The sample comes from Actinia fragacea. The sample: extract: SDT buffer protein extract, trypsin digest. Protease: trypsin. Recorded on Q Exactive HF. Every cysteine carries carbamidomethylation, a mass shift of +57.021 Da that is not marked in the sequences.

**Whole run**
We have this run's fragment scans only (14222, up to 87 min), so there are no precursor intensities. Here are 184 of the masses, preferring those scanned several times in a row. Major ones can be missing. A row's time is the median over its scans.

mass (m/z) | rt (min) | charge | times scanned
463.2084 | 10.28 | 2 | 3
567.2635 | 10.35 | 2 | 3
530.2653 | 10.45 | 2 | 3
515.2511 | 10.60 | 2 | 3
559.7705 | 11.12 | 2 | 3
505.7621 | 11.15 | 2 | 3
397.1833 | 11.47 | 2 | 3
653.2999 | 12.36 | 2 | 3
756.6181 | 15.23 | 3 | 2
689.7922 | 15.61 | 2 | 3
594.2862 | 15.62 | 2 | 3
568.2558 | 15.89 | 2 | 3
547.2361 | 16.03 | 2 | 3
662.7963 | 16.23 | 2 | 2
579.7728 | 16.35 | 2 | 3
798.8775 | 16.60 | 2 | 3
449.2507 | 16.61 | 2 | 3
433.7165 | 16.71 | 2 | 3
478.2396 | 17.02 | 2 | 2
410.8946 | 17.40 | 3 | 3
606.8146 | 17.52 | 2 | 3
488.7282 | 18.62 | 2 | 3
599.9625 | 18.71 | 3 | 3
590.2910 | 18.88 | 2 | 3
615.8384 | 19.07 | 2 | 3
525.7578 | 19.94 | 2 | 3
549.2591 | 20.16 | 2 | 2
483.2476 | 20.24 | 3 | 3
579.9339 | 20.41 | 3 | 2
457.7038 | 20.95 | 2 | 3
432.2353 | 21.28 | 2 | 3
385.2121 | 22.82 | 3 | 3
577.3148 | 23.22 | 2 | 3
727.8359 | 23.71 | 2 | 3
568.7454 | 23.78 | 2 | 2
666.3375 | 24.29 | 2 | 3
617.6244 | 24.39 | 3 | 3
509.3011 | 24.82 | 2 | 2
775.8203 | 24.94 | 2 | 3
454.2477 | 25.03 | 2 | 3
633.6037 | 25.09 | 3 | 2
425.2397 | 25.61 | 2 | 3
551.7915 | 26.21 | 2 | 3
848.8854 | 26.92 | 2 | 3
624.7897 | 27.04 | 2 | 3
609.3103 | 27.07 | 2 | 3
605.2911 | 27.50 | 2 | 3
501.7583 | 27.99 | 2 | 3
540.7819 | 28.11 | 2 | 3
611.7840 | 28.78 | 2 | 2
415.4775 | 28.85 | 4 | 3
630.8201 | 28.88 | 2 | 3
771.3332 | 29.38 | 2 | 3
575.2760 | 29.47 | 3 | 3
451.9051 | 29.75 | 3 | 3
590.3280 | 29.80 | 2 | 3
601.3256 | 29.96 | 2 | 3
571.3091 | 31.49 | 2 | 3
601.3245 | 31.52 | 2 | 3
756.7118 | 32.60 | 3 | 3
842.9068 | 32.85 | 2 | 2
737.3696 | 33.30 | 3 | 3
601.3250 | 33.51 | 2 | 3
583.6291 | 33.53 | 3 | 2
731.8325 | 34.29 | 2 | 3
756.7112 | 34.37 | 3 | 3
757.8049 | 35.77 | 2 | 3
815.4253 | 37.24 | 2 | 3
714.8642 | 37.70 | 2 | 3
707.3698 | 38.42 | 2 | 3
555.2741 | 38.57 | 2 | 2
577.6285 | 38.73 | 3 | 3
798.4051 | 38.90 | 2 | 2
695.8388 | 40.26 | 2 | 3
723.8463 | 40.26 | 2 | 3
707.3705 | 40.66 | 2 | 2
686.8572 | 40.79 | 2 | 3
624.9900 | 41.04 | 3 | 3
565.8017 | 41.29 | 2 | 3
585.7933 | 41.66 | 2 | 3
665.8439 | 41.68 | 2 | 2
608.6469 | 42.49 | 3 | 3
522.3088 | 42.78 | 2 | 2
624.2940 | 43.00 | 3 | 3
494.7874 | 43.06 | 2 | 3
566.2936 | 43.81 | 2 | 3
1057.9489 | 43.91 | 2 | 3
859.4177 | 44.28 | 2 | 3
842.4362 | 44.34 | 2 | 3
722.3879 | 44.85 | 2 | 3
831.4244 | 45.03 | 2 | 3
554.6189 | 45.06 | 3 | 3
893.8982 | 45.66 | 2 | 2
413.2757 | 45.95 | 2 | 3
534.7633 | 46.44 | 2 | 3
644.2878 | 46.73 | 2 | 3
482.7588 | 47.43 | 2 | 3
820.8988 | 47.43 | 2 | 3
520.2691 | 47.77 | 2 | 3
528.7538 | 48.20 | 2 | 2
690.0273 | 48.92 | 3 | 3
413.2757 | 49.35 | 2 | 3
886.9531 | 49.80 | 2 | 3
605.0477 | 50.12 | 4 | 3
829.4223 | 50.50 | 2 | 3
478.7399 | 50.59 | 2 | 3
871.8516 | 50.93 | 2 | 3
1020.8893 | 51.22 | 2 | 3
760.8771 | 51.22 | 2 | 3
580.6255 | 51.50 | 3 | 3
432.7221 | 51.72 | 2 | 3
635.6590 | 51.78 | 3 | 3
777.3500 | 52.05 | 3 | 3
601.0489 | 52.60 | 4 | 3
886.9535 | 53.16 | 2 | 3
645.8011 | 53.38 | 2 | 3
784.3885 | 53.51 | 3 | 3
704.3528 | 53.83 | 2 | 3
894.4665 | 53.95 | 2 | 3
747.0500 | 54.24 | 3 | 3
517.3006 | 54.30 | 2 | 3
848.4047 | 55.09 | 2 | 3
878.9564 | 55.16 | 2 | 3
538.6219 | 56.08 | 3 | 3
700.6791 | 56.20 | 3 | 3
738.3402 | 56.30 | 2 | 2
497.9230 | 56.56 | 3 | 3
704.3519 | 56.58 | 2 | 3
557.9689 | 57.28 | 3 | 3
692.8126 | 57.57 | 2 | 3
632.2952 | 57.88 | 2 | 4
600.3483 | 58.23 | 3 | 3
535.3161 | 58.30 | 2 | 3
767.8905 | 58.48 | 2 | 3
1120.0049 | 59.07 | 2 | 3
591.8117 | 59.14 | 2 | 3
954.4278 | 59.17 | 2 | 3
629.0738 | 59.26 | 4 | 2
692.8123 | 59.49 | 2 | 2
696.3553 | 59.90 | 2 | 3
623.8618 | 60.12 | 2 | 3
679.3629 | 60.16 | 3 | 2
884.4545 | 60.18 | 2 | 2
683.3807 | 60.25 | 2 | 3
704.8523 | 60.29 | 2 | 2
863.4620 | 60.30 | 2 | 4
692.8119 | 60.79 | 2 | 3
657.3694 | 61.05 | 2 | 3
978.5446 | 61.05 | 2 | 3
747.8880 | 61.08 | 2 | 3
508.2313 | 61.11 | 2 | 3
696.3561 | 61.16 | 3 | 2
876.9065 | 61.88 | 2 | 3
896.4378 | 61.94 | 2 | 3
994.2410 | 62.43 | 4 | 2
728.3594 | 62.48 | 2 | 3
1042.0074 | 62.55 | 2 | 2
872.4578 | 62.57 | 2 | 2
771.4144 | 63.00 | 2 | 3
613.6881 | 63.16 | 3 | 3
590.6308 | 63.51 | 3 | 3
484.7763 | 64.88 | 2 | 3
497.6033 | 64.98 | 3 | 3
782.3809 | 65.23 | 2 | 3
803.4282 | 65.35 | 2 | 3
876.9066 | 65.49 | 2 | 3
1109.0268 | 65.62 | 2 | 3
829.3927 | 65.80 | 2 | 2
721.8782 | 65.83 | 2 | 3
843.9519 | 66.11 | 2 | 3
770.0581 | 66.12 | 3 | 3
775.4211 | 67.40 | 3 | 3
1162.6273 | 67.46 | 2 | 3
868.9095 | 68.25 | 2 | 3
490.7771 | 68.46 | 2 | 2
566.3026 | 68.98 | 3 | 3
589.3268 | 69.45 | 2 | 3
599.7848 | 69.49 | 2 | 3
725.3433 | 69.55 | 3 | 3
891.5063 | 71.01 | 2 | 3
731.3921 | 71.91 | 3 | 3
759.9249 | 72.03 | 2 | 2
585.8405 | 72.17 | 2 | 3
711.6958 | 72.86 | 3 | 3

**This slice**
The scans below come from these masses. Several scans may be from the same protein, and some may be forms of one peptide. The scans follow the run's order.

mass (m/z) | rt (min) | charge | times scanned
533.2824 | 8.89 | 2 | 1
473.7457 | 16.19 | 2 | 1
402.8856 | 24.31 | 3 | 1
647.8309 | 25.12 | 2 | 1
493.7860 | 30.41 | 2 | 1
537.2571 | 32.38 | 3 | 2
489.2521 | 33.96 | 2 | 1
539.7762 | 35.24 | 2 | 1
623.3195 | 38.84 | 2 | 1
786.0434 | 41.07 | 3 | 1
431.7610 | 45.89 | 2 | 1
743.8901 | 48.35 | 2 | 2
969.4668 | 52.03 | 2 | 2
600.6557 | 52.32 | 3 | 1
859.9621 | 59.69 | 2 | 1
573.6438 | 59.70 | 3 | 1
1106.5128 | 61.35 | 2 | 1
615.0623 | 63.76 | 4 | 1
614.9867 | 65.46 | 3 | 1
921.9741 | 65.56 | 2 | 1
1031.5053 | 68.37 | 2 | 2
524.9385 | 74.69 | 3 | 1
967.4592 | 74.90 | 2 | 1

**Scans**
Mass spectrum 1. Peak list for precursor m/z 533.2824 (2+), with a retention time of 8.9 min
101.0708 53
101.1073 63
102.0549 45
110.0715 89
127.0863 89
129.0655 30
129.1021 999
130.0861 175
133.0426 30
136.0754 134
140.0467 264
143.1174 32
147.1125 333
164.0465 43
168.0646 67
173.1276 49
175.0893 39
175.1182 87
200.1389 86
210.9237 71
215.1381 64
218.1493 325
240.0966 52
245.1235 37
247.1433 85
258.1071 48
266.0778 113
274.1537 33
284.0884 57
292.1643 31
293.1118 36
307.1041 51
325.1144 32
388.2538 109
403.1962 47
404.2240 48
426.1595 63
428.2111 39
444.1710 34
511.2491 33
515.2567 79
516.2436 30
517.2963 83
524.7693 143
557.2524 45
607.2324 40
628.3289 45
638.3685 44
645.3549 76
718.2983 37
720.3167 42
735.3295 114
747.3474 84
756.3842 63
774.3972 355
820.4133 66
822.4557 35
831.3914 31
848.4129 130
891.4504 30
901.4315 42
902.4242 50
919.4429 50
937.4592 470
Fragment assignments:
147.1125 y1 +K
218.1493 y2 +A
388.2538 y4 +GI
517.2963 y5 +E
645.3549 y6 +Q
774.3972 y7 +E
937.4592 y8 +Y
292.1643 b2 +KY
735.3295 b6
848.4129 b7 +I
919.4429 b8 +A
129.1021 y1-18
130.0861 y1-17
200.1389 y2-18
628.3289 y6-17
756.3842 y7-18
274.1537 b2-18
403.1962 b3-18
718.2983 b6-17
831.3914 b7-17
901.4315 b8-18
902.4242 b8-17
101.1073 a1
820.4133 a7
891.4504 a8
524.7693 precursor-17(2+)
240.0966 EQ-18 internal
258.1071 EQ internal
293.1118 YE internal
428.2111 QEGI internal
444.1710 EQEG internal
101.0708 imm(Q)
102.0549 imm(E)
136.0754 imm(Y)
Putative IDs:
- KYEQEGIAK	99%

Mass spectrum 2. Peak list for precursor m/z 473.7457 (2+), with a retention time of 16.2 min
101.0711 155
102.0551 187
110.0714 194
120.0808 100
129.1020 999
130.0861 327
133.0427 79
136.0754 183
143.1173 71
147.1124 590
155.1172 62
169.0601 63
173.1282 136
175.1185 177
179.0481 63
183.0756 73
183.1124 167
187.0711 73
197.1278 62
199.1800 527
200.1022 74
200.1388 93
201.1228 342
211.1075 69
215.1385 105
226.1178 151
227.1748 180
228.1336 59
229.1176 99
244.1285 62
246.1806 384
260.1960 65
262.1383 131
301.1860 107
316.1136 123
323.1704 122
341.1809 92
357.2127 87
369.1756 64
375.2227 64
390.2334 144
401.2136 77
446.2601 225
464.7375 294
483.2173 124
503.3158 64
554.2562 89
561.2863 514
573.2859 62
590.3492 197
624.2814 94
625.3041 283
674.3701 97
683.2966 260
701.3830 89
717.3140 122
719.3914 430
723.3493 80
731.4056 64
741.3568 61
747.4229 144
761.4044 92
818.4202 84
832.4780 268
Fragment assignments:
147.1124 y1 +K
246.1806 y2 +V
375.2227 y3 +E
446.2601 y4 +A
561.2863 y5 +D
674.3701 y6 +L
761.4044 y7 +S
818.4202 y8 +G
129.1020 y1-18
130.0861 y1-17
357.2127 y3-18
169.0601 b2-17
369.1756 b4-17
483.2173 b5-18
554.2562 b6-18
683.2966 b7-18
101.0711 a1
464.7375 precursor-18(2+)
316.1136 DAE internal
102.0551 imm(E)
Putative IDs:
- QGSLDAEVK	99%

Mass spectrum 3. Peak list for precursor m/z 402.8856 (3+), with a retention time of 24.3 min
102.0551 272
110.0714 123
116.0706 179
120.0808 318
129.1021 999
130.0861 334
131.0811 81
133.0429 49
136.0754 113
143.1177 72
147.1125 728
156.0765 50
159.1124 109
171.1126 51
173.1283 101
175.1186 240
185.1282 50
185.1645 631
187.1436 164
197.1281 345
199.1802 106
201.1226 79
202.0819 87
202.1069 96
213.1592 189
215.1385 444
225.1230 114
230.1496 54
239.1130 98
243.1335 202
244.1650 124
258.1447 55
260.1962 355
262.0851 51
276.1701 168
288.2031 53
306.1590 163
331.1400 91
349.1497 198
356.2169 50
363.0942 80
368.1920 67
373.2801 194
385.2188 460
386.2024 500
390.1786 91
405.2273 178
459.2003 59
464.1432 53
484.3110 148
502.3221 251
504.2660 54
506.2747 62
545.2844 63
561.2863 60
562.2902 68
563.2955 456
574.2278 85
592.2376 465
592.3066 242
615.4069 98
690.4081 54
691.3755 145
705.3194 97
Fragment assignments:
147.1125 y1 +K
260.1962 y2 +I
373.2801 y3 +I
187.1436 y3(2+)
502.3221 y4 +E
615.4069 y5 +L
230.1496 b2 +KT
390.1786 b3 +C
592.2376 b5 +SD
705.3194 b6 +L
129.1021 y1-18
130.0861 y1-17
484.3110 y4-18
459.2003 b4-18
574.2278 b5-18
356.2169 LEI internal
363.0942 CSD internal
464.1432 TCSD internal
102.0551 imm(E)
133.0429 imm(C(cam))
Putative IDs:
- KTCSDLEIIK	99%

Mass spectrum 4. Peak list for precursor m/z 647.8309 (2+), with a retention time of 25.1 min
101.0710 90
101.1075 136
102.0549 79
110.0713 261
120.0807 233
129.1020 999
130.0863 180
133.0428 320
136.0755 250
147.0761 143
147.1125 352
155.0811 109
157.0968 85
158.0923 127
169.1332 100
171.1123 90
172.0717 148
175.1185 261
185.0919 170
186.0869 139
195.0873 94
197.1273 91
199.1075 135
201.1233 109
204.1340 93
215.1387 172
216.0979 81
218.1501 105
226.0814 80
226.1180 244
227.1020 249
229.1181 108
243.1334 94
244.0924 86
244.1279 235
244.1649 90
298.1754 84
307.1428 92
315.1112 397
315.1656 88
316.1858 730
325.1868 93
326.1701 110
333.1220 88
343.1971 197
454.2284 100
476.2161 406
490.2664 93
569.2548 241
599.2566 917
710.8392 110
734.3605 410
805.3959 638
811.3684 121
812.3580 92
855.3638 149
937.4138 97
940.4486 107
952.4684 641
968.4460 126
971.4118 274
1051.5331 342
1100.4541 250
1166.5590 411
Fragment assignments:
175.1185 y1 +R
734.3605 y7
805.3959 y8 +A
952.4684 y9 +F
1051.5331 y10 +V
1166.5590 y11 +D
244.1279 b2 +KD
343.1971 b3 +V
490.2664 b4 +F
158.0923 y1-17
226.1180 b2-18
227.1020 b2-17
325.1868 b3-18
326.1701 b3-17
101.1075 a1
216.0979 ASG internal
120.0807 imm(F)
133.0428 imm(C(cam))
Putative IDs:
- KDVFASGCAIAR	99%

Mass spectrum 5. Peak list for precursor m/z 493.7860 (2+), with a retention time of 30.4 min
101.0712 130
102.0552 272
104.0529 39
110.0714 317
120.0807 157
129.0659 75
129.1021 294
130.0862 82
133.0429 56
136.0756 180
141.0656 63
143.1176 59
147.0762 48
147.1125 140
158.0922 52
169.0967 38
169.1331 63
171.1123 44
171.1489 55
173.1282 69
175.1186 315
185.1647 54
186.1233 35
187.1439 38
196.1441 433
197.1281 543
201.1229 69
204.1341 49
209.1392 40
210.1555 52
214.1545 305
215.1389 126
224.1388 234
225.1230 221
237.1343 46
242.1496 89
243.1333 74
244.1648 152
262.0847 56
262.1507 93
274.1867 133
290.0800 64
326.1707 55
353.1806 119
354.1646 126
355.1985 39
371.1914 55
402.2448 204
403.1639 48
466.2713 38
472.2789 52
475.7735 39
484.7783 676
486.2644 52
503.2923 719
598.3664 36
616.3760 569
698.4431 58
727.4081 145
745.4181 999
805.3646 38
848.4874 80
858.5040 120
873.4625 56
Fragment assignments:
175.1186 y1 +R
274.1867 y2 +V
402.2448 y3 +Q
503.2923 y4 +T
616.3760 y5 +L
745.4181 y6 +E
858.5040 y7 +L
242.1496 b2 +QL
371.1914 b3 +E
158.0922 y1-17
486.2644 y4-17
598.3664 y5-18
727.4081 y6-18
224.1388 b2-18
225.1230 b2-17
353.1806 b3-18
354.1646 b3-17
101.0712 a1
214.1545 a2
484.7783 precursor-18(2+)
187.1439 LT-28 internal
197.1281 LT-18 internal
215.1389 LT internal
243.1333 LE internal
102.0552 imm(E)
Putative IDs:
- QLELTQVR	99%

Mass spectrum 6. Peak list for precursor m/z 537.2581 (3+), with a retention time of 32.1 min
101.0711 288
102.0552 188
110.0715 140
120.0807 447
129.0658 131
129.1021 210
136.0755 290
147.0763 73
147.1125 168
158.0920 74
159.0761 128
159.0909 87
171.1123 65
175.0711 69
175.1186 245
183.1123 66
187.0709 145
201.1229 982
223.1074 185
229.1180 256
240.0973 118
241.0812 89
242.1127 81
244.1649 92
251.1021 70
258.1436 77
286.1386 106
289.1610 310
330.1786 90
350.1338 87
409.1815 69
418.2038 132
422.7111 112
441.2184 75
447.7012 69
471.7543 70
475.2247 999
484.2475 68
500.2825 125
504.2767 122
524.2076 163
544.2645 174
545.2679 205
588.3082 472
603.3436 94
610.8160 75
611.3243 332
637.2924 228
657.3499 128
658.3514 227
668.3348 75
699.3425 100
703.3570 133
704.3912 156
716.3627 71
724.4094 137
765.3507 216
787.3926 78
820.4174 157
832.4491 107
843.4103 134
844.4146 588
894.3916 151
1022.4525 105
Fragment assignments:
175.1186 y1 +R
289.1610 y3 +GG
418.2038 y4 +E
475.2247 y5 +G
588.3082 y6 +L
716.3627 y7 +Q
409.1815 b4
524.2076 b5 +D
637.2924 b6 +L
765.3507 b7 +Q
894.3916 b8 +E
447.7012 b8(2+)
1022.4525 b9 +Q
158.0920 y1-17
699.3425 y7-17
101.0711 imm(Q)
102.0552 imm(E)
110.0715 imm(H)
Putative IDs:
- GDVHDLQEQLGEGGR	99%

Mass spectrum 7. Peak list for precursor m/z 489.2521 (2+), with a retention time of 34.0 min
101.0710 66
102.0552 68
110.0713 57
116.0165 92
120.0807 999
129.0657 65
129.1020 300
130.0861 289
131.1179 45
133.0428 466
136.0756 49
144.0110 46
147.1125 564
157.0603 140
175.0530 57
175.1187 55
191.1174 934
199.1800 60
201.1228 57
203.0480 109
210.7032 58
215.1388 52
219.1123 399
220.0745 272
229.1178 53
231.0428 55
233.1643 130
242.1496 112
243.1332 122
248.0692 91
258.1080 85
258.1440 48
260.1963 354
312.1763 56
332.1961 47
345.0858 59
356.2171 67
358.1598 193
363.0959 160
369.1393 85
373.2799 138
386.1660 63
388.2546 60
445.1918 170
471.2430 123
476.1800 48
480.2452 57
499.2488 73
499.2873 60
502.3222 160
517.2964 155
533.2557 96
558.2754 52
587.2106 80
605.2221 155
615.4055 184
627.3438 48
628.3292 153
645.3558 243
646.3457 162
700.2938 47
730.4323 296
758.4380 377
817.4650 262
Against scan 3, the neutral mass is about 229.15 Da lighter. The peaks in common include scan 3's y1, y2, y3, y4 and y5. Moved by the same mass: that scan's b5 to 363.0959 (b3 here), b6 to 476.1800 (b4 here).
Fragment assignments:
147.1125 y1 +K
260.1963 y2 +I
373.2799 y3 +I
502.3222 y4 +E
615.4055 y5 +L
730.4323 y6 +D
817.4650 y7 +S
248.0692 b2 +CS
363.0959 b3 +D
476.1800 b4 +L
605.2221 b5 +E
129.1020 y1-18
130.0861 y1-17
345.0858 b3-18
587.2106 b5-18
700.2938 b6-18
133.0428 a1
220.0745 a2
480.2452 precursor-18(2+)
356.2171 LEI internal
358.1598 DLE internal
445.1918 SDLE internal
471.2430 DLEI internal
102.0552 imm(E)
Putative IDs:
- CSDLEIIK	99%

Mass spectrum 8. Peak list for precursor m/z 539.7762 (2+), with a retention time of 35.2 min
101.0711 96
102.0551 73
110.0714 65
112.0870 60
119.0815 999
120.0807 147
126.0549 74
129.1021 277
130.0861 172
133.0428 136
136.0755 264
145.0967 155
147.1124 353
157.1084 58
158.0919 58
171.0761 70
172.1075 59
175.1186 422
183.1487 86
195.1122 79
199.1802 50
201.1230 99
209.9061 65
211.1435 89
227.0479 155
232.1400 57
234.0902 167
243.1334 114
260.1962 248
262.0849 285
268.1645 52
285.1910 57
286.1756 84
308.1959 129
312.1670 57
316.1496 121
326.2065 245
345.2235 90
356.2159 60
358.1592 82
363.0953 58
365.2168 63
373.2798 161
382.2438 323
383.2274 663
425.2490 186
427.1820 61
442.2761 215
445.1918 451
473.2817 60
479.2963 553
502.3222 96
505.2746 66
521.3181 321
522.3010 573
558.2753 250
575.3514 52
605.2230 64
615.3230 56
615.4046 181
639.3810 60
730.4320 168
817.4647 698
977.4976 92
Compared with scan 7, the neutral mass is about 101.05 Da heavier. The peaks in common include that scan's y1, y2, y3, y4, y5, y6 and y7.
Fragment assignments:
147.1124 y1 +K
260.1962 y2 +I
373.2798 y3 +I
502.3222 y4 +E
615.4046 y5 +L
730.4320 y6 +D
817.4647 y7 +S
977.4976 y8 +C
262.0849 b2 +TC
129.1021 y1-18
130.0861 y1-17
234.0902 a2
316.1496 SDL internal
356.2159 LEI internal
358.1592 DLE internal
363.0953 CSD internal
445.1918 SDLE internal
102.0551 imm(E)
133.0428 imm(C(cam))
Putative IDs:
- TCSDLEIIK	99%

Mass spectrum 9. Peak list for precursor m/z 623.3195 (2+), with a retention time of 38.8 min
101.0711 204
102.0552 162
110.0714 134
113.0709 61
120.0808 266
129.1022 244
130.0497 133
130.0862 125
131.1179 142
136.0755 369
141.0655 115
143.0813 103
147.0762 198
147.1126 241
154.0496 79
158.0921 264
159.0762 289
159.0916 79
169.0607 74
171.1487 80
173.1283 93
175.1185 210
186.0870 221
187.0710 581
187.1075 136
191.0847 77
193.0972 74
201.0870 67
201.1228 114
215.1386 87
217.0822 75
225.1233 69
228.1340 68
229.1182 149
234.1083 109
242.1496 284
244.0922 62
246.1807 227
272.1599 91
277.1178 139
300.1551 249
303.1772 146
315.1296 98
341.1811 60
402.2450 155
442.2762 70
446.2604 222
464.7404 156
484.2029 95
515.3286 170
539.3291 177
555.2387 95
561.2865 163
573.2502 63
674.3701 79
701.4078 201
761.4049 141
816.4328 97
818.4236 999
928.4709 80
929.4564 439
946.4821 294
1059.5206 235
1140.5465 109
Against scan 2, the neutral mass is about 299.15 Da heavier. Recurring here: that scan's y1, y2, y4, y5, y6, y7 and y8.
Fragment assignments:
147.1126 y1 +K
246.1807 y2 +V
446.2604 y4 +AE
561.2865 y5 +D
674.3701 y6 +L
761.4049 y7 +S
818.4236 y8 +G
946.4821 y9 +Q
187.0710 b2 +DA
300.1551 b3 +L
129.1022 y1-18
130.0862 y1-17
928.4709 y9-18
929.4564 y9-17
464.7404 y9-18(2+)
169.0607 b2-18
555.2387 b6-17
159.0762 a2
272.1599 a3
158.0921 QG-28 internal
173.1283 SL-28 internal
186.0870 QG internal
201.0870 AE internal
201.1228 SL internal
229.1182 LD internal
242.1496 LQ internal
101.0711 imm(Q)
102.0552 imm(E)
Putative IDs:
- DALQGSLDAEVK	99%

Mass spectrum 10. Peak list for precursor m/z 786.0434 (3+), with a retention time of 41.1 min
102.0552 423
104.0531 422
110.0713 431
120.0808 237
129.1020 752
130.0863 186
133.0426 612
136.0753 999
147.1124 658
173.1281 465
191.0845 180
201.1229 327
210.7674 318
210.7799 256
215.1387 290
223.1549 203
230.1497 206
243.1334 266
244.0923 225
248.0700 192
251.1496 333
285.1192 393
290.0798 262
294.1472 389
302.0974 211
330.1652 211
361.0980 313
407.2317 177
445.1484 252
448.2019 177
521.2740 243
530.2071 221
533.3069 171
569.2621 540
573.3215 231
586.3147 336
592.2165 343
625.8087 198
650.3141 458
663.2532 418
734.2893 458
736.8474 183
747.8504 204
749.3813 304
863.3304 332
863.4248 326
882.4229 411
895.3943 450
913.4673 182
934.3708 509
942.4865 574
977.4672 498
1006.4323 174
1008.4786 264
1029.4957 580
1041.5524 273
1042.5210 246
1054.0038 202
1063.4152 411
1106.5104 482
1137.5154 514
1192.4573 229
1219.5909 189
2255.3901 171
Fragment assignments:
147.1124 y1 +K
294.1472 y2 +M(+15.99)
407.2317 y3 +L
521.2740 y4 +N
650.3141 y5 +E
749.3813 y6 +V
863.4248 y7 +N
977.4672 y8 +N
1106.5104 y9 +E
1219.5909 y10 +L
129.1020 b2(2+) +KK
533.3069 b4 +FE
895.3943 b7 +SDC
448.2019 b7(2+)
1008.4786 b8 +I
1137.5154 b9 +E
569.2621 b9(2+)
625.8087 b10(2+) +L
130.0863 y1-17
230.1497 y2-64
586.3147 y5-64
913.4673 y8-64
102.0552 imm(E)
104.0531 imm(M)
120.0808 imm(F)
133.0426 imm(C(cam))
Putative IDs:
- KKFESDCIELENNVENLM(+15.99)K	99%

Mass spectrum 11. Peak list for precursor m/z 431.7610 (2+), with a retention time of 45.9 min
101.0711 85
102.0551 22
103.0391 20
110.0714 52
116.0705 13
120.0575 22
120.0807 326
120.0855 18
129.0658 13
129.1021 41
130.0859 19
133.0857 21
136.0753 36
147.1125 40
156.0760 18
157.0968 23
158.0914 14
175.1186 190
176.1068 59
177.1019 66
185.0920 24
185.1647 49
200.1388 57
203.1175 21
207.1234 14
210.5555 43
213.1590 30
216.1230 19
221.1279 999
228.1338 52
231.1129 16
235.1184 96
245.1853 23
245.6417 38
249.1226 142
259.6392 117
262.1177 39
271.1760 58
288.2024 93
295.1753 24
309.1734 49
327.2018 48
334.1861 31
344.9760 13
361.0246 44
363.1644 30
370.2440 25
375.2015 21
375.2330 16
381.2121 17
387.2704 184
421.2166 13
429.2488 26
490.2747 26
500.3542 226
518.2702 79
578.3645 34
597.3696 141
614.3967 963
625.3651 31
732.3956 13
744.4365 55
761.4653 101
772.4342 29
Fragment assignments:
175.1186 y1 +R
288.2024 y2 +L
387.2704 y3 +V
500.3542 y4 +L
614.3967 y5 +N
761.4653 y6 +F
249.1226 b2 +TF
363.1644 b3 +N
158.0914 y1-17
271.1760 y2-17
370.2440 y3-17
597.3696 y5-17
744.4365 y6-17
231.1129 b2-18
221.1279 a2
185.1647 LV-28 internal
200.1388 NL-28 internal
213.1590 LV internal
228.1338 NL internal
262.1177 FN internal
327.2018 NLV internal
375.2015 FNL internal
120.0807 imm(F)
Putative IDs:
- TFNLVLR	99%

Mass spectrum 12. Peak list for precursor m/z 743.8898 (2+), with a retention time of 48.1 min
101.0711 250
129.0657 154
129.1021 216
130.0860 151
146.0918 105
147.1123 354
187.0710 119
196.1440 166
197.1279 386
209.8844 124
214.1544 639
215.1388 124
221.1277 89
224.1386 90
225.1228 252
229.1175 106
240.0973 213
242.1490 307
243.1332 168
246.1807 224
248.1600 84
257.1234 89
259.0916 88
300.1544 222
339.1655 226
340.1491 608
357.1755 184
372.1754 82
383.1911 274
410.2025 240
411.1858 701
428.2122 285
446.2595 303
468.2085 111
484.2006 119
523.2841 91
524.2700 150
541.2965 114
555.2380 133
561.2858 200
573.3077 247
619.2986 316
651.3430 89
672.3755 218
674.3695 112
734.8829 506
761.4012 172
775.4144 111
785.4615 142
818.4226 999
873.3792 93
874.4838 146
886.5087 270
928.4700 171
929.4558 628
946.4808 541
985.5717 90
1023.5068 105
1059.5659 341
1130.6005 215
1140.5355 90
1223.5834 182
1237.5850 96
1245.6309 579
Relative to scan 9, this peptide measures about 241.14 Da heavier. The peaks in common include scan 9's y1, y2, y4, y5, y6, y7, y8 and y9. Moved by the same mass: that scan's b2 to 428.2122 (b4 here), b3 to 541.2965 (b5 here).
Fragment assignments:
147.1123 y1 +K
246.1807 y2 +V
446.2595 y4 +AE
561.2858 y5 +D
674.3695 y6 +L
761.4012 y7 +S
818.4226 y8 +G
946.4808 y9 +Q
1059.5659 y10 +L
1130.6005 y11 +A
1245.6309 y12 +D
242.1490 b2 +QL
357.1755 b3 +D
428.2122 b4 +A
541.2965 b5 +L
129.1021 y1-18
130.0860 y1-17
928.4700 y9-18
929.4558 y9-17
224.1386 b2-18
225.1228 b2-17
339.1655 b3-18
340.1491 b3-17
410.2025 b4-18
411.1858 b4-17
523.2841 b5-18
524.2700 b5-17
651.3430 b6-18
1023.5068 b10-18
1223.5834 b12-18
101.0711 a1
214.1544 a2
734.8829 precursor-18(2+)
187.0710 DA internal
229.1175 LD internal
300.1544 LDA internal
Putative IDs:
- QLDALQGSLDAEVK	99%

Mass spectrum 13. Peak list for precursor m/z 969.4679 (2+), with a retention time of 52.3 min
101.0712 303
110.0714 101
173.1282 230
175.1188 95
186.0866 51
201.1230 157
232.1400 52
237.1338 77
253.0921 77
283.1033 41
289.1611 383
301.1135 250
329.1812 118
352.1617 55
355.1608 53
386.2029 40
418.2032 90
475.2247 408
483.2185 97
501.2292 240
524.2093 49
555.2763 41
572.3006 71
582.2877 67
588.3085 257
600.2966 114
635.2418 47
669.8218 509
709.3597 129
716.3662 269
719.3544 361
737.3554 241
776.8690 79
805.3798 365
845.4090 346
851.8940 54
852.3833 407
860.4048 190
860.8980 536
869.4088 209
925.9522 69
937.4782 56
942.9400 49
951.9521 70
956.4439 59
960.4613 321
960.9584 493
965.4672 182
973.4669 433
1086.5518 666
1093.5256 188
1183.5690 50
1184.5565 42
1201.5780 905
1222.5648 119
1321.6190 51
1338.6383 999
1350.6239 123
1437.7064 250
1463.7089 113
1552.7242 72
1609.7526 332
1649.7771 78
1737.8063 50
Compared with scan 6, this peptide measures about 328.17 Da heavier. The peaks in common include that scan's y1, y3, y4, y5, y6 and y7. Moved by the same mass: that scan's b4 to 737.3554 (b7 here), b5 to 852.3833 (b8 here), b6 to 965.4672 (b9 here), b7 to 1093.5256 (b10 here), b8 to 1222.5648 (b11 here).
Fragment assignments:
175.1188 y1 +R
232.1400 y2 +G
289.1611 y3 +G
418.2032 y4 +E
475.2247 y5 +G
588.3085 y6 +L
716.3662 y7 +Q
845.4090 y8 +E
973.4669 y9 +Q
1086.5518 y10 +L
1201.5780 y11 +D
1338.6383 y12 +H
669.8218 y12(2+)
1437.7064 y13 +V
719.3544 y13(2+)
1552.7242 y14 +D
776.8690 y14(2+)
1609.7526 y15 +G
805.3798 y15(2+)
1737.8063 y16 +Q
869.4088 y16(2+)
925.9522 y17(2+) +L
201.1230 b2 +SL
329.1812 b3 +Q
386.2029 b4 +G
501.2292 b5 +D
600.2966 b6 +V
737.3554 b7 +H
852.3833 b8 +D
965.4672 b9 +L
1093.5256 b10 +Q
1222.5648 b11 +E
1350.6239 b12 +Q
1463.7089 b13 +L
1649.7771 b15 +GE
956.4439 y9-17
1183.5690 y11-18
1184.5565 y11-17
1321.6190 y12-17
860.4048 y16-18(2+)
860.8980 y16-17(2+)
483.2185 b5-18
582.2877 b6-18
173.1282 a2
572.3006 a6
709.3597 a7
960.4613 precursor-18(2+)
960.9584 precursor-17(2+)
186.0866 QG internal
237.1338 VH internal
253.0921 HD internal
301.1135 QGD internal
352.1617 DVH internal
101.0712 imm(Q)
110.0714 imm(H)
Putative IDs:
- SLQGDVHDLQEQLGEGGR	99%

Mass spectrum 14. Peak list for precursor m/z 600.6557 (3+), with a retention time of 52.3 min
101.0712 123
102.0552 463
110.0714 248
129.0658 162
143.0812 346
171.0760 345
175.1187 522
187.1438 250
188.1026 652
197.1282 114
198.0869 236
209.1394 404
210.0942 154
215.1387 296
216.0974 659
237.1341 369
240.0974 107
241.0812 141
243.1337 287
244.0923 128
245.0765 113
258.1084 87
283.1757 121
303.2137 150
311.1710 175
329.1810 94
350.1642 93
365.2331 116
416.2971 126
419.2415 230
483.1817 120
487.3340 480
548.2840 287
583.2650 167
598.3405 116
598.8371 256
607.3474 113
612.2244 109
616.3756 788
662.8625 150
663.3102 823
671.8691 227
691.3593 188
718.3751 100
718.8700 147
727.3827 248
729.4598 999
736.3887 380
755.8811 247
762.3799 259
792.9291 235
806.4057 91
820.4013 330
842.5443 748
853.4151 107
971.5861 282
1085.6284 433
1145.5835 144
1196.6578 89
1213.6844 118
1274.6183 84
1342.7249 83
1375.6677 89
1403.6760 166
Fragment assignments:
175.1187 y1 +R
303.2137 y2 +K
416.2971 y3 +L
487.3340 y4 +A
616.3756 y5 +E
729.4598 y6 +L
365.2331 y6(2+)
842.5443 y7 +L
971.5861 y8 +E
1085.6284 y9 +N
1213.6844 y10 +Q
607.3474 y10(2+)
1342.7249 y11 +E
671.8691 y11(2+)
736.3887 y12(2+) +E
792.9291 y13(2+) +L
216.0974 b2 +NT
329.1810 b3 +L
1196.6578 y10-17
598.3405 y10-18(2+)
598.8371 y10-17(2+)
662.8625 y11-18(2+)
727.3827 y12-18(2+)
198.0869 b2-18
311.1710 b3-18
188.1026 a2
187.1438 TL-28 internal
197.1282 TL-18 internal
215.1387 TL internal
240.0974 EQ-18 internal
243.1337 LE internal
244.0923 NE internal
258.1084 EQ internal
101.0712 imm(Q)
102.0552 imm(E)
Putative IDs:
- NTLEEQNELLEALKR	99%

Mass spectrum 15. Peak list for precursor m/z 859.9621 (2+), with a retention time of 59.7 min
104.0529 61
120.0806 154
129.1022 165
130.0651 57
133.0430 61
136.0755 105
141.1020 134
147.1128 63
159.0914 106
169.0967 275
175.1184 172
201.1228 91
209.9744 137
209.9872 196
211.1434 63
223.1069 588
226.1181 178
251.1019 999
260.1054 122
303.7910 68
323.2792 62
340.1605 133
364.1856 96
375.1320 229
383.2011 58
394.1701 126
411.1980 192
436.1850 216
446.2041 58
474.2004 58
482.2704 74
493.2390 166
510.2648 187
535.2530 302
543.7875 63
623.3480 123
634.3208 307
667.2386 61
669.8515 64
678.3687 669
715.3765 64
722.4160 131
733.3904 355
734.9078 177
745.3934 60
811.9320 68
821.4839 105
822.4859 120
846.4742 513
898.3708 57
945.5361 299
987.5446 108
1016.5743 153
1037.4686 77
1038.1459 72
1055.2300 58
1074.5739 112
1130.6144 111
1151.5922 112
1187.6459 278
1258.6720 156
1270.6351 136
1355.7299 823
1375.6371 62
Fragment assignments:
147.1128 y1 +K
436.1850 y3 +CE
535.2530 y4 +V
634.3208 y5 +V
733.3904 y6 +V
846.4742 y7 +I
945.5361 y8 +V
1016.5743 y9 +A
1130.6144 y10 +N
1187.6459 y11 +G
1258.6720 y12 +A
1355.7299 y13 +P
678.3687 y13(2+)
734.9078 y14(2+) +L
251.1019 b2 +SY
364.1856 b3 +L
129.1022 y1-18
715.3765 y6-18
669.8515 y13-17(2+)
223.1069 a2
141.1020 PA-28 internal
169.0967 PA internal
211.1434 LP internal
226.1181 PAG internal
260.1054 VC internal
340.1605 PAGN internal
411.1980 PAGNA internal
510.2648 PAGNAV internal
133.0430 imm(C(cam))
136.0755 imm(Y)
Putative IDs:
- SYLPAGNAVIVVVCEK	99%

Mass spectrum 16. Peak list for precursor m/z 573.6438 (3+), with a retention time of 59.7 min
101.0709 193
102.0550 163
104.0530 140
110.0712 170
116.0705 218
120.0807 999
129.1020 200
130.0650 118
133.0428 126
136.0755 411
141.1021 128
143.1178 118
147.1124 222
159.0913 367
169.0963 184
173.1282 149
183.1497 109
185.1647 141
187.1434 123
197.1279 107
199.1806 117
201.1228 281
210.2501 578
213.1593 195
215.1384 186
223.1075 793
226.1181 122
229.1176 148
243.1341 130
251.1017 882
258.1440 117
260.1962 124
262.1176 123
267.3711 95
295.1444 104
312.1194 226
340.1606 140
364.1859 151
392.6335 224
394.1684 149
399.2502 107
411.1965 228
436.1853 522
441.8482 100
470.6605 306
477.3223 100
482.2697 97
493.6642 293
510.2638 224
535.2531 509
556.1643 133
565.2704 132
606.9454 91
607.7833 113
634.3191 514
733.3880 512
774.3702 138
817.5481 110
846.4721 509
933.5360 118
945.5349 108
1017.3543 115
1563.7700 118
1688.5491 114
Same neutral mass as scan 15, in a different charge state and at about the same time. The peaks in common include that scan's b3, y1, y3, y4, y5, y6, y7 and y8.
Fragment assignments:
147.1124 y1 +K
436.1853 y3 +CE
535.2531 y4 +V
634.3191 y5 +V
733.3880 y6 +V
846.4721 y7 +I
945.5349 y8 +V
251.1017 b2 +SY
364.1859 b3 +L
774.3702 b8
129.1020 y1-18
258.1440 y2-18
223.1075 a2
226.1181 PAG internal
340.1606 PAGN internal
411.1965 PAGNA internal
510.2638 PAGNAV internal
102.0550 imm(E)
133.0428 imm(C(cam))
136.0755 imm(Y)
Putative IDs:
- SYLPAGNAVIVVVCEK	99%

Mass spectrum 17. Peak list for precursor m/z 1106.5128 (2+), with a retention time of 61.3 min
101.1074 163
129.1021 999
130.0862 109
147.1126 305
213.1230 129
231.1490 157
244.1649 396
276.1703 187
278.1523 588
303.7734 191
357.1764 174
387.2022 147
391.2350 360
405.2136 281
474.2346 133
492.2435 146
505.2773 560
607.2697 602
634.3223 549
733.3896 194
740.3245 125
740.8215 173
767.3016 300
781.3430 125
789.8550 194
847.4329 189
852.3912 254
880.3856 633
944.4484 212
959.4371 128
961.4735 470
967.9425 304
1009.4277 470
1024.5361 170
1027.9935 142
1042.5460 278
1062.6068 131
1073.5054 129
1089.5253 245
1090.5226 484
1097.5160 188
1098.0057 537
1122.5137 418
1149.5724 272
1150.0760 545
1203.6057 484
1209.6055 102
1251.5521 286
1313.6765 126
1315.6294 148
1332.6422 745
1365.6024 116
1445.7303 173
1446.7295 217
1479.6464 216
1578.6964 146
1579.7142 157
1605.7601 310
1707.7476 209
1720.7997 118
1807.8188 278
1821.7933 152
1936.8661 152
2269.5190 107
Fragment assignments:
147.1126 y1 +K
278.1523 y2 +M
391.2350 y3 +L
505.2773 y4 +N
634.3223 y5 +E
733.3896 y6 +V
847.4329 y7 +N
961.4735 y8 +N
1090.5226 y9 +E
1203.6057 y10 +L
1332.6422 y11 +E
1445.7303 y12 +I
1605.7601 y13 +C
1720.7997 y14 +D
1807.8188 y15 +S
1936.8661 y16 +E
276.1703 b2 +KF
405.2136 b3 +E
492.2435 b4 +S
607.2697 b5 +D
767.3016 b6 +C
880.3856 b7 +I
1009.4277 b8 +E
1122.5137 b9 +L
1251.5521 b10 +E
1365.6024 b11 +N
1479.6464 b12 +N
740.3245 b12(2+)
1578.6964 b13 +V
789.8550 b13(2+)
1707.7476 b14 +E
1821.7933 b15 +N
967.9425 b16(2+) +L
129.1021 y1-18
130.0862 y1-17
944.4484 y8-17
1315.6294 y11-17
852.3912 y14-17(2+)
387.2022 b3-18
474.2346 b4-18
781.3430 b13-17(2+)
959.4371 b16-17(2+)
101.1074 a1
1097.5160 precursor-18(2+)
1098.0057 precursor-17(2+)
357.1764 LEN internal
740.8215 b12(2+) M+1
1446.7295 y12 M+1
Putative IDs:
- KFESDCIELENNVENLMK	99%

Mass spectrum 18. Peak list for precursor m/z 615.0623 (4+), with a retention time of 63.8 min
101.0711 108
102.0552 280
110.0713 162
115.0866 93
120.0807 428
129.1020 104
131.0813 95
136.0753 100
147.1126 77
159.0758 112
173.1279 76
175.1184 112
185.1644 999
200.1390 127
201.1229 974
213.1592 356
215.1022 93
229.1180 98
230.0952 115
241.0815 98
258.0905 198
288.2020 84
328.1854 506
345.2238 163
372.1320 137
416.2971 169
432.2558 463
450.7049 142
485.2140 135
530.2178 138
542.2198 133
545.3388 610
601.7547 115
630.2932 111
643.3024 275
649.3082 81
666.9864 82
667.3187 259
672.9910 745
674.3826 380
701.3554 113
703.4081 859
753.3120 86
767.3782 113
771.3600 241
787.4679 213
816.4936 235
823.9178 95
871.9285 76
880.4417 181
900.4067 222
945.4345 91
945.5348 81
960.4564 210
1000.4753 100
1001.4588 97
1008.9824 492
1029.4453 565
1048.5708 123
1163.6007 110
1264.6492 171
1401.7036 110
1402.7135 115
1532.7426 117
Fragment assignments:
147.1126 y1 +K
416.2971 y3 +IR
545.3388 y4 +E
674.3826 y5 +E
787.4679 y6 +L
1048.5708 y8 +NF
1163.6007 y9 +D
1264.6492 y10 +T
1401.7036 y11 +H
701.3554 y11(2+)
1532.7426 y12 +M
880.4417 y14(2+) +NI
960.4564 y15(2+) +C
1008.9824 y16(2+) +P
672.9910 y16(3+)
213.1592 b2 +IV
328.1854 b3 +D
129.1020 y1-18
200.1390 y3-17(2+)
871.9285 y14-17(2+)
1000.4753 y16-17(2+)
185.1644 a2
201.1229 DI-28 internal
215.1022 VD internal
229.1180 DI internal
230.0952 PC-28 internal
258.0905 PC internal
372.1320 PCN internal
485.2140 IPCN internal
753.3120 PCNIMH internal
102.0552 imm(E)
110.0713 imm(H)
120.0807 imm(F)
1402.7135 y11 M+1
Putative IDs:
- IVDIPCNIMHTDNFLEEIRK	99%
Further peaks fit a co-eluting peptide: ERDELQEELSAISGLR (3+, m/z 615.65): y1 175.1184, y2 288.2020, y3 345.2238, y4 432.2558, b4 530.2178, b5 643.3024, y7 703.4081, b6 771.3600, y8 816.4936, b7 900.4067, y9 945.5348, b8 1029.4453

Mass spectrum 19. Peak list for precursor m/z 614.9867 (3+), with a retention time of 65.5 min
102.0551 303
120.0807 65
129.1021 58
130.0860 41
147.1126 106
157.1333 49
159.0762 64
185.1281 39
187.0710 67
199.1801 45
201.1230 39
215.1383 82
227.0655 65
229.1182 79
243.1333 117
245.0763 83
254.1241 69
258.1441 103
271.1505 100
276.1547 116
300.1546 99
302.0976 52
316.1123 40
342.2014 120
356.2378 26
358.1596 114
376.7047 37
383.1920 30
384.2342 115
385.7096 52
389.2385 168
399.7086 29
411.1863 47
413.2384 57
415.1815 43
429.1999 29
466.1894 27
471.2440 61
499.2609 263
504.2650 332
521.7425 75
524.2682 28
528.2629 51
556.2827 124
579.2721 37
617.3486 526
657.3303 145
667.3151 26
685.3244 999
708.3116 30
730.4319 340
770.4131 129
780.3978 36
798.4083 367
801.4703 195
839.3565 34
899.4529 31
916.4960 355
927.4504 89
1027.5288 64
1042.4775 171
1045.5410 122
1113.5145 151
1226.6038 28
Fragment assignments:
147.1126 y1 +K
276.1547 y2 +E
389.2385 y3 +L
504.2650 y4 +D
617.3486 y5 +I
730.4319 y6 +L
801.4703 y7 +A
916.4960 y8 +D
1045.5410 y9 +E
271.1505 b2 +NR
384.2342 b3 +L
499.2609 b4 +N(+0.98)
556.2827 b5 +G
685.3244 b6 +E
798.4083 b7 +L
399.7086 b7(2+)
927.4504 b8 +E
1042.4775 b9 +D
521.7425 b9(2+)
1113.5145 b10 +A
1226.6038 b11 +L
129.1021 y1-18
130.0860 y1-17
258.1441 y2-18
1027.5288 y9-18
254.1241 b2-17
667.3151 b6-18
780.3978 b7-18
356.2378 a3
657.3303 a6
770.4131 a7
899.4529 a8
157.1333 AL-28 internal
159.0762 GE-28 internal
185.1281 AL internal
187.0710 GE internal
201.1230 LN(+0.98)-28 internal
215.1383 EL-28 internal
227.0655 ED-18 internal
229.1182 LN(+0.98) internal
243.1333 EL internal
245.0763 ED internal
300.1546 GEL internal
302.0976 N(+0.98)GE internal
316.1123 EDA internal
342.2014 LID internal
358.1596 LED internal
413.2384 DALI internal
415.1815 LN(+0.98)GE internal
429.1999 GELE internal
471.2440 IDLE internal
102.0551 imm(E)
Putative IDs:
- NRLN(+0.98)GELEDALIDLEK	99%

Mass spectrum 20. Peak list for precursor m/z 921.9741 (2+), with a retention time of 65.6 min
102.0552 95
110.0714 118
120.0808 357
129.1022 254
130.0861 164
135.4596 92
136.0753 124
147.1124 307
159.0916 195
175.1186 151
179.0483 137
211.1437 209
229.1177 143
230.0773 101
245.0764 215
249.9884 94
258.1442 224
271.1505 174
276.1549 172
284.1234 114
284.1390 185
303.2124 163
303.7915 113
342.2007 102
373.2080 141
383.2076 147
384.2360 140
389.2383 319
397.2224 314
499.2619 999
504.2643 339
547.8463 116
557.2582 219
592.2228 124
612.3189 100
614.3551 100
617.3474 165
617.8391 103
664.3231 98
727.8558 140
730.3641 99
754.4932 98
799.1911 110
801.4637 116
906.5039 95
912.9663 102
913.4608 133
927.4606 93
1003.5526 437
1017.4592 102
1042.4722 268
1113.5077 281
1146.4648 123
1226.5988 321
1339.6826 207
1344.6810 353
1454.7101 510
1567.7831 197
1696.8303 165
The same neutral mass as scan 19, in a different charge state and at about the same time. Recurring here: that scan's b10, b11, y1, y2, y3, y4, y5 and y7.
Fragment assignments:
147.1124 y1 +K
276.1549 y2 +E
389.2383 y3 +L
504.2643 y4 +D
617.3474 y5 +I
801.4637 y7 +AL
1344.6810 y12
730.3641 y13(2+) +N(+0.98)
271.1505 b2 +NR
384.2360 b3 +L
499.2619 b4 +N(+0.98)
927.4606 b8
1042.4722 b9 +D
1113.5077 b10 +A
557.2582 b10(2+)
1226.5988 b11 +L
1339.6826 b12 +I
1454.7101 b13 +D
727.8558 b13(2+)
1567.7831 b14 +L
1696.8303 b15 +E
129.1022 y1-18
130.0861 y1-17
258.1442 y2-18
664.3231 y12-17(2+)
912.9663 precursor-18(2+)
913.4608 precursor-17(2+)
229.1177 LN(+0.98) internal
245.0764 ED internal
342.2007 LID internal
102.0552 imm(E)
Putative IDs:
- NRLN(+0.98)GELEDALIDLEK	99%

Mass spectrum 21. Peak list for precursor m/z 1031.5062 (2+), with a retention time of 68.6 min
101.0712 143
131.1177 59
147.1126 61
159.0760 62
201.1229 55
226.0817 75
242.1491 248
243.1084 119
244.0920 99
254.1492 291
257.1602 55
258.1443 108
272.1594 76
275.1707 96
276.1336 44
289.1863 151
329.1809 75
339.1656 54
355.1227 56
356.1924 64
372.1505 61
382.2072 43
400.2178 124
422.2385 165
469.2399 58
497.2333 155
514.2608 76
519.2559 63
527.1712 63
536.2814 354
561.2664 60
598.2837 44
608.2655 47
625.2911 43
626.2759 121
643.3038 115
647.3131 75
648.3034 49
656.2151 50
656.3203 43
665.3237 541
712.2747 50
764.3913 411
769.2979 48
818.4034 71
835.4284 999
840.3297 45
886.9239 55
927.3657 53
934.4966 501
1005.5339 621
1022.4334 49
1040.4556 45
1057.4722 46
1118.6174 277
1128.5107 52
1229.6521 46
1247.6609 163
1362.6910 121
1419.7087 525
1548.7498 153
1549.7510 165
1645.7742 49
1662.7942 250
Fragment assignments:
147.1126 y1 +K
275.1707 y2 +Q
422.2385 y3 +F
536.2814 y4 +N
665.3237 y5 +E
764.3913 y6 +V
835.4284 y7 +A
934.4966 y8 +V
1005.5339 y9 +A
1118.6174 y10 +L
1247.6609 y11 +E
1362.6910 y12 +D
1419.7087 y13 +G
1548.7498 y14 +E
1662.7942 y15 +N
159.0760 b2 +AS
272.1594 b3 +L
400.2178 b4 +Q
514.2608 b5 +N
643.3038 b6 +E
1057.4722 b10
1128.5107 b11 +A
257.1602 y2-18
258.1443 y2-17
519.2559 y4-17
647.3131 y5-18
648.3034 y5-17
818.4034 y7-17
1229.6521 y11-18
1645.7742 y15-17
886.9239 y16-18(2+)
254.1492 b3-18
382.2072 b4-18
497.2333 b5-17
625.2911 b6-18
626.2759 b6-17
927.3657 b9-17
1040.4556 b10-17
201.1229 SL internal
226.0817 NE-18 internal
242.1491 LQ internal
243.1084 QN internal
244.0920 NE internal
276.1336 FQ internal
329.1809 SLQ internal
356.1924 LQN internal
372.1505 QNE internal
101.0712 imm(Q)
1549.7510 y14 M+1
Putative IDs:
- ASLQNEGDELAVAVENFQK	99%

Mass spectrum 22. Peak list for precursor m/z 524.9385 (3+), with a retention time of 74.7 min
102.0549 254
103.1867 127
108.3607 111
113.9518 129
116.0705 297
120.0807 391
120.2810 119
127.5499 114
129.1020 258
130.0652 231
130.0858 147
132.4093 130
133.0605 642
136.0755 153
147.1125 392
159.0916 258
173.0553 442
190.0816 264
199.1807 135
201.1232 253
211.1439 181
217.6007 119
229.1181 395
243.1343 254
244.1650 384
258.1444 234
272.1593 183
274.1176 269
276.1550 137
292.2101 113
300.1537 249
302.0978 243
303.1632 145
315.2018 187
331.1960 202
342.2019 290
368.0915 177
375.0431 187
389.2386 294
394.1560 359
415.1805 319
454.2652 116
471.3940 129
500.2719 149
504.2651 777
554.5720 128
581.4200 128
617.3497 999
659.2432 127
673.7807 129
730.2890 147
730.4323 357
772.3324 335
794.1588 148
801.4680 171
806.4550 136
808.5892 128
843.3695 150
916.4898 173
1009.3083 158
Against scan 20, this peptide measures about 270.14 Da lighter. Recurring here: scan 20's y1, y2, y3, y4, y5 and y7. Moved by the same mass: that scan's b4 to 229.1181 (b2 here), b9 to 772.3324 (b7 here), b10 to 843.3695 (b8 here).
Fragment assignments:
147.1125 y1 +K
276.1550 y2 +E
389.2386 y3 +L
504.2651 y4 +D
617.3497 y5 +I
730.4323 y6 +L
801.4680 y7 +A
916.4898 y8 +D
229.1181 b2 +LN(+0.98)
415.1805 b4 +GE
772.3324 b7 +LED
843.3695 b8 +A
129.1020 y1-18
130.0858 y1-17
201.1232 a2
258.1444 a3
300.1537 GEL internal
302.0978 N(+0.98)GE internal
342.2019 LID internal
102.0549 imm(E)
Putative IDs:
- LN(+0.98)GELEDALIDLEK	98%

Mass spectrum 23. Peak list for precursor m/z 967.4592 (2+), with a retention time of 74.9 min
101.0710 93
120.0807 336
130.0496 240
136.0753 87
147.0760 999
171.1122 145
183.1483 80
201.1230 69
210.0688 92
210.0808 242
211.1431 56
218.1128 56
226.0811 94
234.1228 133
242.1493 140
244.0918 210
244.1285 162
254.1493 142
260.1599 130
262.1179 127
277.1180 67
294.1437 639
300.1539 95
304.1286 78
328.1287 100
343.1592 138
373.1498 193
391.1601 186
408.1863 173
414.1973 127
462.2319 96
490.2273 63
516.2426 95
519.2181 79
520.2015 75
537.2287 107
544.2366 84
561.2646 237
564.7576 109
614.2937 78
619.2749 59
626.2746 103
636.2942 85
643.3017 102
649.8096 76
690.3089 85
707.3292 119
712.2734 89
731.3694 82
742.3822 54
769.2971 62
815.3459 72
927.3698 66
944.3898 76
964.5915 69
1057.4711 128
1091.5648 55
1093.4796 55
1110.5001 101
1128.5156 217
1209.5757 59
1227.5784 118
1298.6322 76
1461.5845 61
Compared with scan 21, the neutral mass is about 128.09 Da lighter. The peaks in common include that scan's b6, b10 and b11. Shifted by that mass: scan 21's y2 to 147.0760 (y1 here), y3 to 294.1437 (y2 here), y4 to 408.1863 (y3 here), y5 to 537.2287 (y4 here), y6 to 636.2942 (y5 here).
Fragment assignments:
147.0760 y1 +Q
294.1437 y2 +F
408.1863 y3 +N
537.2287 y4 +E
636.2942 y5 +V
707.3292 y6 +A
643.3017 b6
815.3459 b8 +GD
944.3898 b9 +E
1057.4711 b10 +L
1128.5156 b11 +A
1227.5784 b12 +V
130.0496 y1-17
277.1180 y2-17
391.1601 y3-17
519.2181 y4-18
520.2015 y4-17
619.2749 y5-17
690.3089 y6-17
254.1493 b3-18
626.2746 b6-17
927.3698 b9-17
1110.5001 b11-18
1209.5757 b12-18
171.1122 AV internal
201.1230 SL internal
226.0811 NE-18 internal
234.1228 NF-28 internal
242.1493 LQ internal
244.0918 NE internal
262.1179 NF internal
300.1539 AVE internal
343.1592 VEN internal
414.1973 AVEN internal
490.2273 VENF internal
101.0710 imm(Q)
120.0807 imm(F)
Putative IDs:
- ASLQNEGDELAVAVENFQ	99%

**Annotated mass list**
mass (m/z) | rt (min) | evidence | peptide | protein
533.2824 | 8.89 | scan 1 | KYEQEGIAK | Myosin heavy chain, striated muscle-like isoform X1 (A0A6P8IE54)
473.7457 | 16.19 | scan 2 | QGSLDAEVK | Myosin heavy chain, striated muscle-like isoform X1 (A0A6P8IE54)
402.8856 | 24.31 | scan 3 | KTCSDLEIIK | Myosin heavy chain, striated muscle-like isoform X1 (A0A6P8IE54)
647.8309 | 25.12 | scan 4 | KDVFASGCAIAR | Probable aminopeptidase NPEPL1 (A0A6P8IY42)
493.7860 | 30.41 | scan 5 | QLELTQVR | Myosin heavy chain, striated muscle-like isoform X1 (A0A6P8IE54)
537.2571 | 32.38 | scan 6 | GDVHDLQEQLGEGGR | Myosin heavy chain, striated muscle-like isoform X1 (A0A6P8IE54)
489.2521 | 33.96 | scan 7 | CSDLEIIK | Myosin heavy chain, striated muscle-like isoform X1 (A0A6P8IE54)
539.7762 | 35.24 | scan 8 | TCSDLEIIK | Myosin heavy chain, striated muscle-like isoform X1 (A0A6P8IE54)
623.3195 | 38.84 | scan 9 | DALQGSLDAEVK | Myosin heavy chain, striated muscle-like isoform X1 (A0A6P8IE54)
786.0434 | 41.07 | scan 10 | KKFESDCIELENNVENLM(+15.99)K | Myosin heavy chain, striated muscle-like isoform X1 (A0A6P8IE54)
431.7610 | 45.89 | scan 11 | TFNLVLR | Probable aminopeptidase NPEPL1 (A0A6P8IY42)
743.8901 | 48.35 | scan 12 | QLDALQGSLDAEVK | Myosin heavy chain, striated muscle-like isoform X1 (A0A6P8IE54)
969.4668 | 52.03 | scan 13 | SLQGDVHDLQEQLGEGGR | Myosin heavy chain, striated muscle-like isoform X1 (A0A6P8IE54)
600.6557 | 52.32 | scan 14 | NTLEEQNELLEALKR | Myosin heavy chain, striated muscle-like isoform X1 (A0A6P8IE54)
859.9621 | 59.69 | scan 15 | SYLPAGNAVIVVVCEK | Probable aminopeptidase NPEPL1 (A0A6P8IY42)
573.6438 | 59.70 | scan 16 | SYLPAGNAVIVVVCEK | Probable aminopeptidase NPEPL1 (A0A6P8IY42)
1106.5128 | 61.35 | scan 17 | KFESDCIELENNVENLMK | Myosin heavy chain, striated muscle-like isoform X1 (A0A6P8IE54)
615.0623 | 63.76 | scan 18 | IVDIPCNIMHTDNFLEEIRK | Probable aminopeptidase NPEPL1 (A0A6P8IY42)
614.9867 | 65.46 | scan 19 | NRLN(+0.98)GELEDALIDLEK | Myosin heavy chain, striated muscle-like isoform X1 (A0A6P8IE54)
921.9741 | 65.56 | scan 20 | NRLN(+0.98)GELEDALIDLEK | Myosin heavy chain, striated muscle-like isoform X1 (A0A6P8IE54)
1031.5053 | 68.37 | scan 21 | ASLQNEGDELAVAVENFQK | Myosin heavy chain, striated muscle-like isoform X1 (A0A6P8IE54)
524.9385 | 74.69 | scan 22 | LN(+0.98)GELEDALIDLEK | Myosin heavy chain, striated muscle-like isoform X1 (A0A6P8IE54)
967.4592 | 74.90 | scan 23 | ASLQNEGDELAVAVENFQ | Myosin heavy chain, striated muscle-like isoform X1 (A0A6P8IE54)

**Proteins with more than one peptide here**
- Scans 1, 2, 3, 5, 6, 7, 8, 9, 10, 12, 13, 14, 17, 19, 20, 21, 22 and 23: 17 peptides of Myosin heavy chain, striated muscle-like isoform X1 (LOC116299520, A0A6P8IE54, Actinia tenebrosa). These scans cover residues 1212-1230, 1258-1267, 1364-1372, 1409-1424, 1476-1490, 1494-1511, 1552-1559, 1583-1596 and 1606-1624 of its 1948 residues.
- Scans 4, 11, 15, 16 and 18: 4 peptides of Probable aminopeptidase NPEPL1 (LOC116306163, A0A6P8IY42, Actinia tenebrosa). These scans cover residues 51-57, 99-126 and 178-197 of its 503 residues.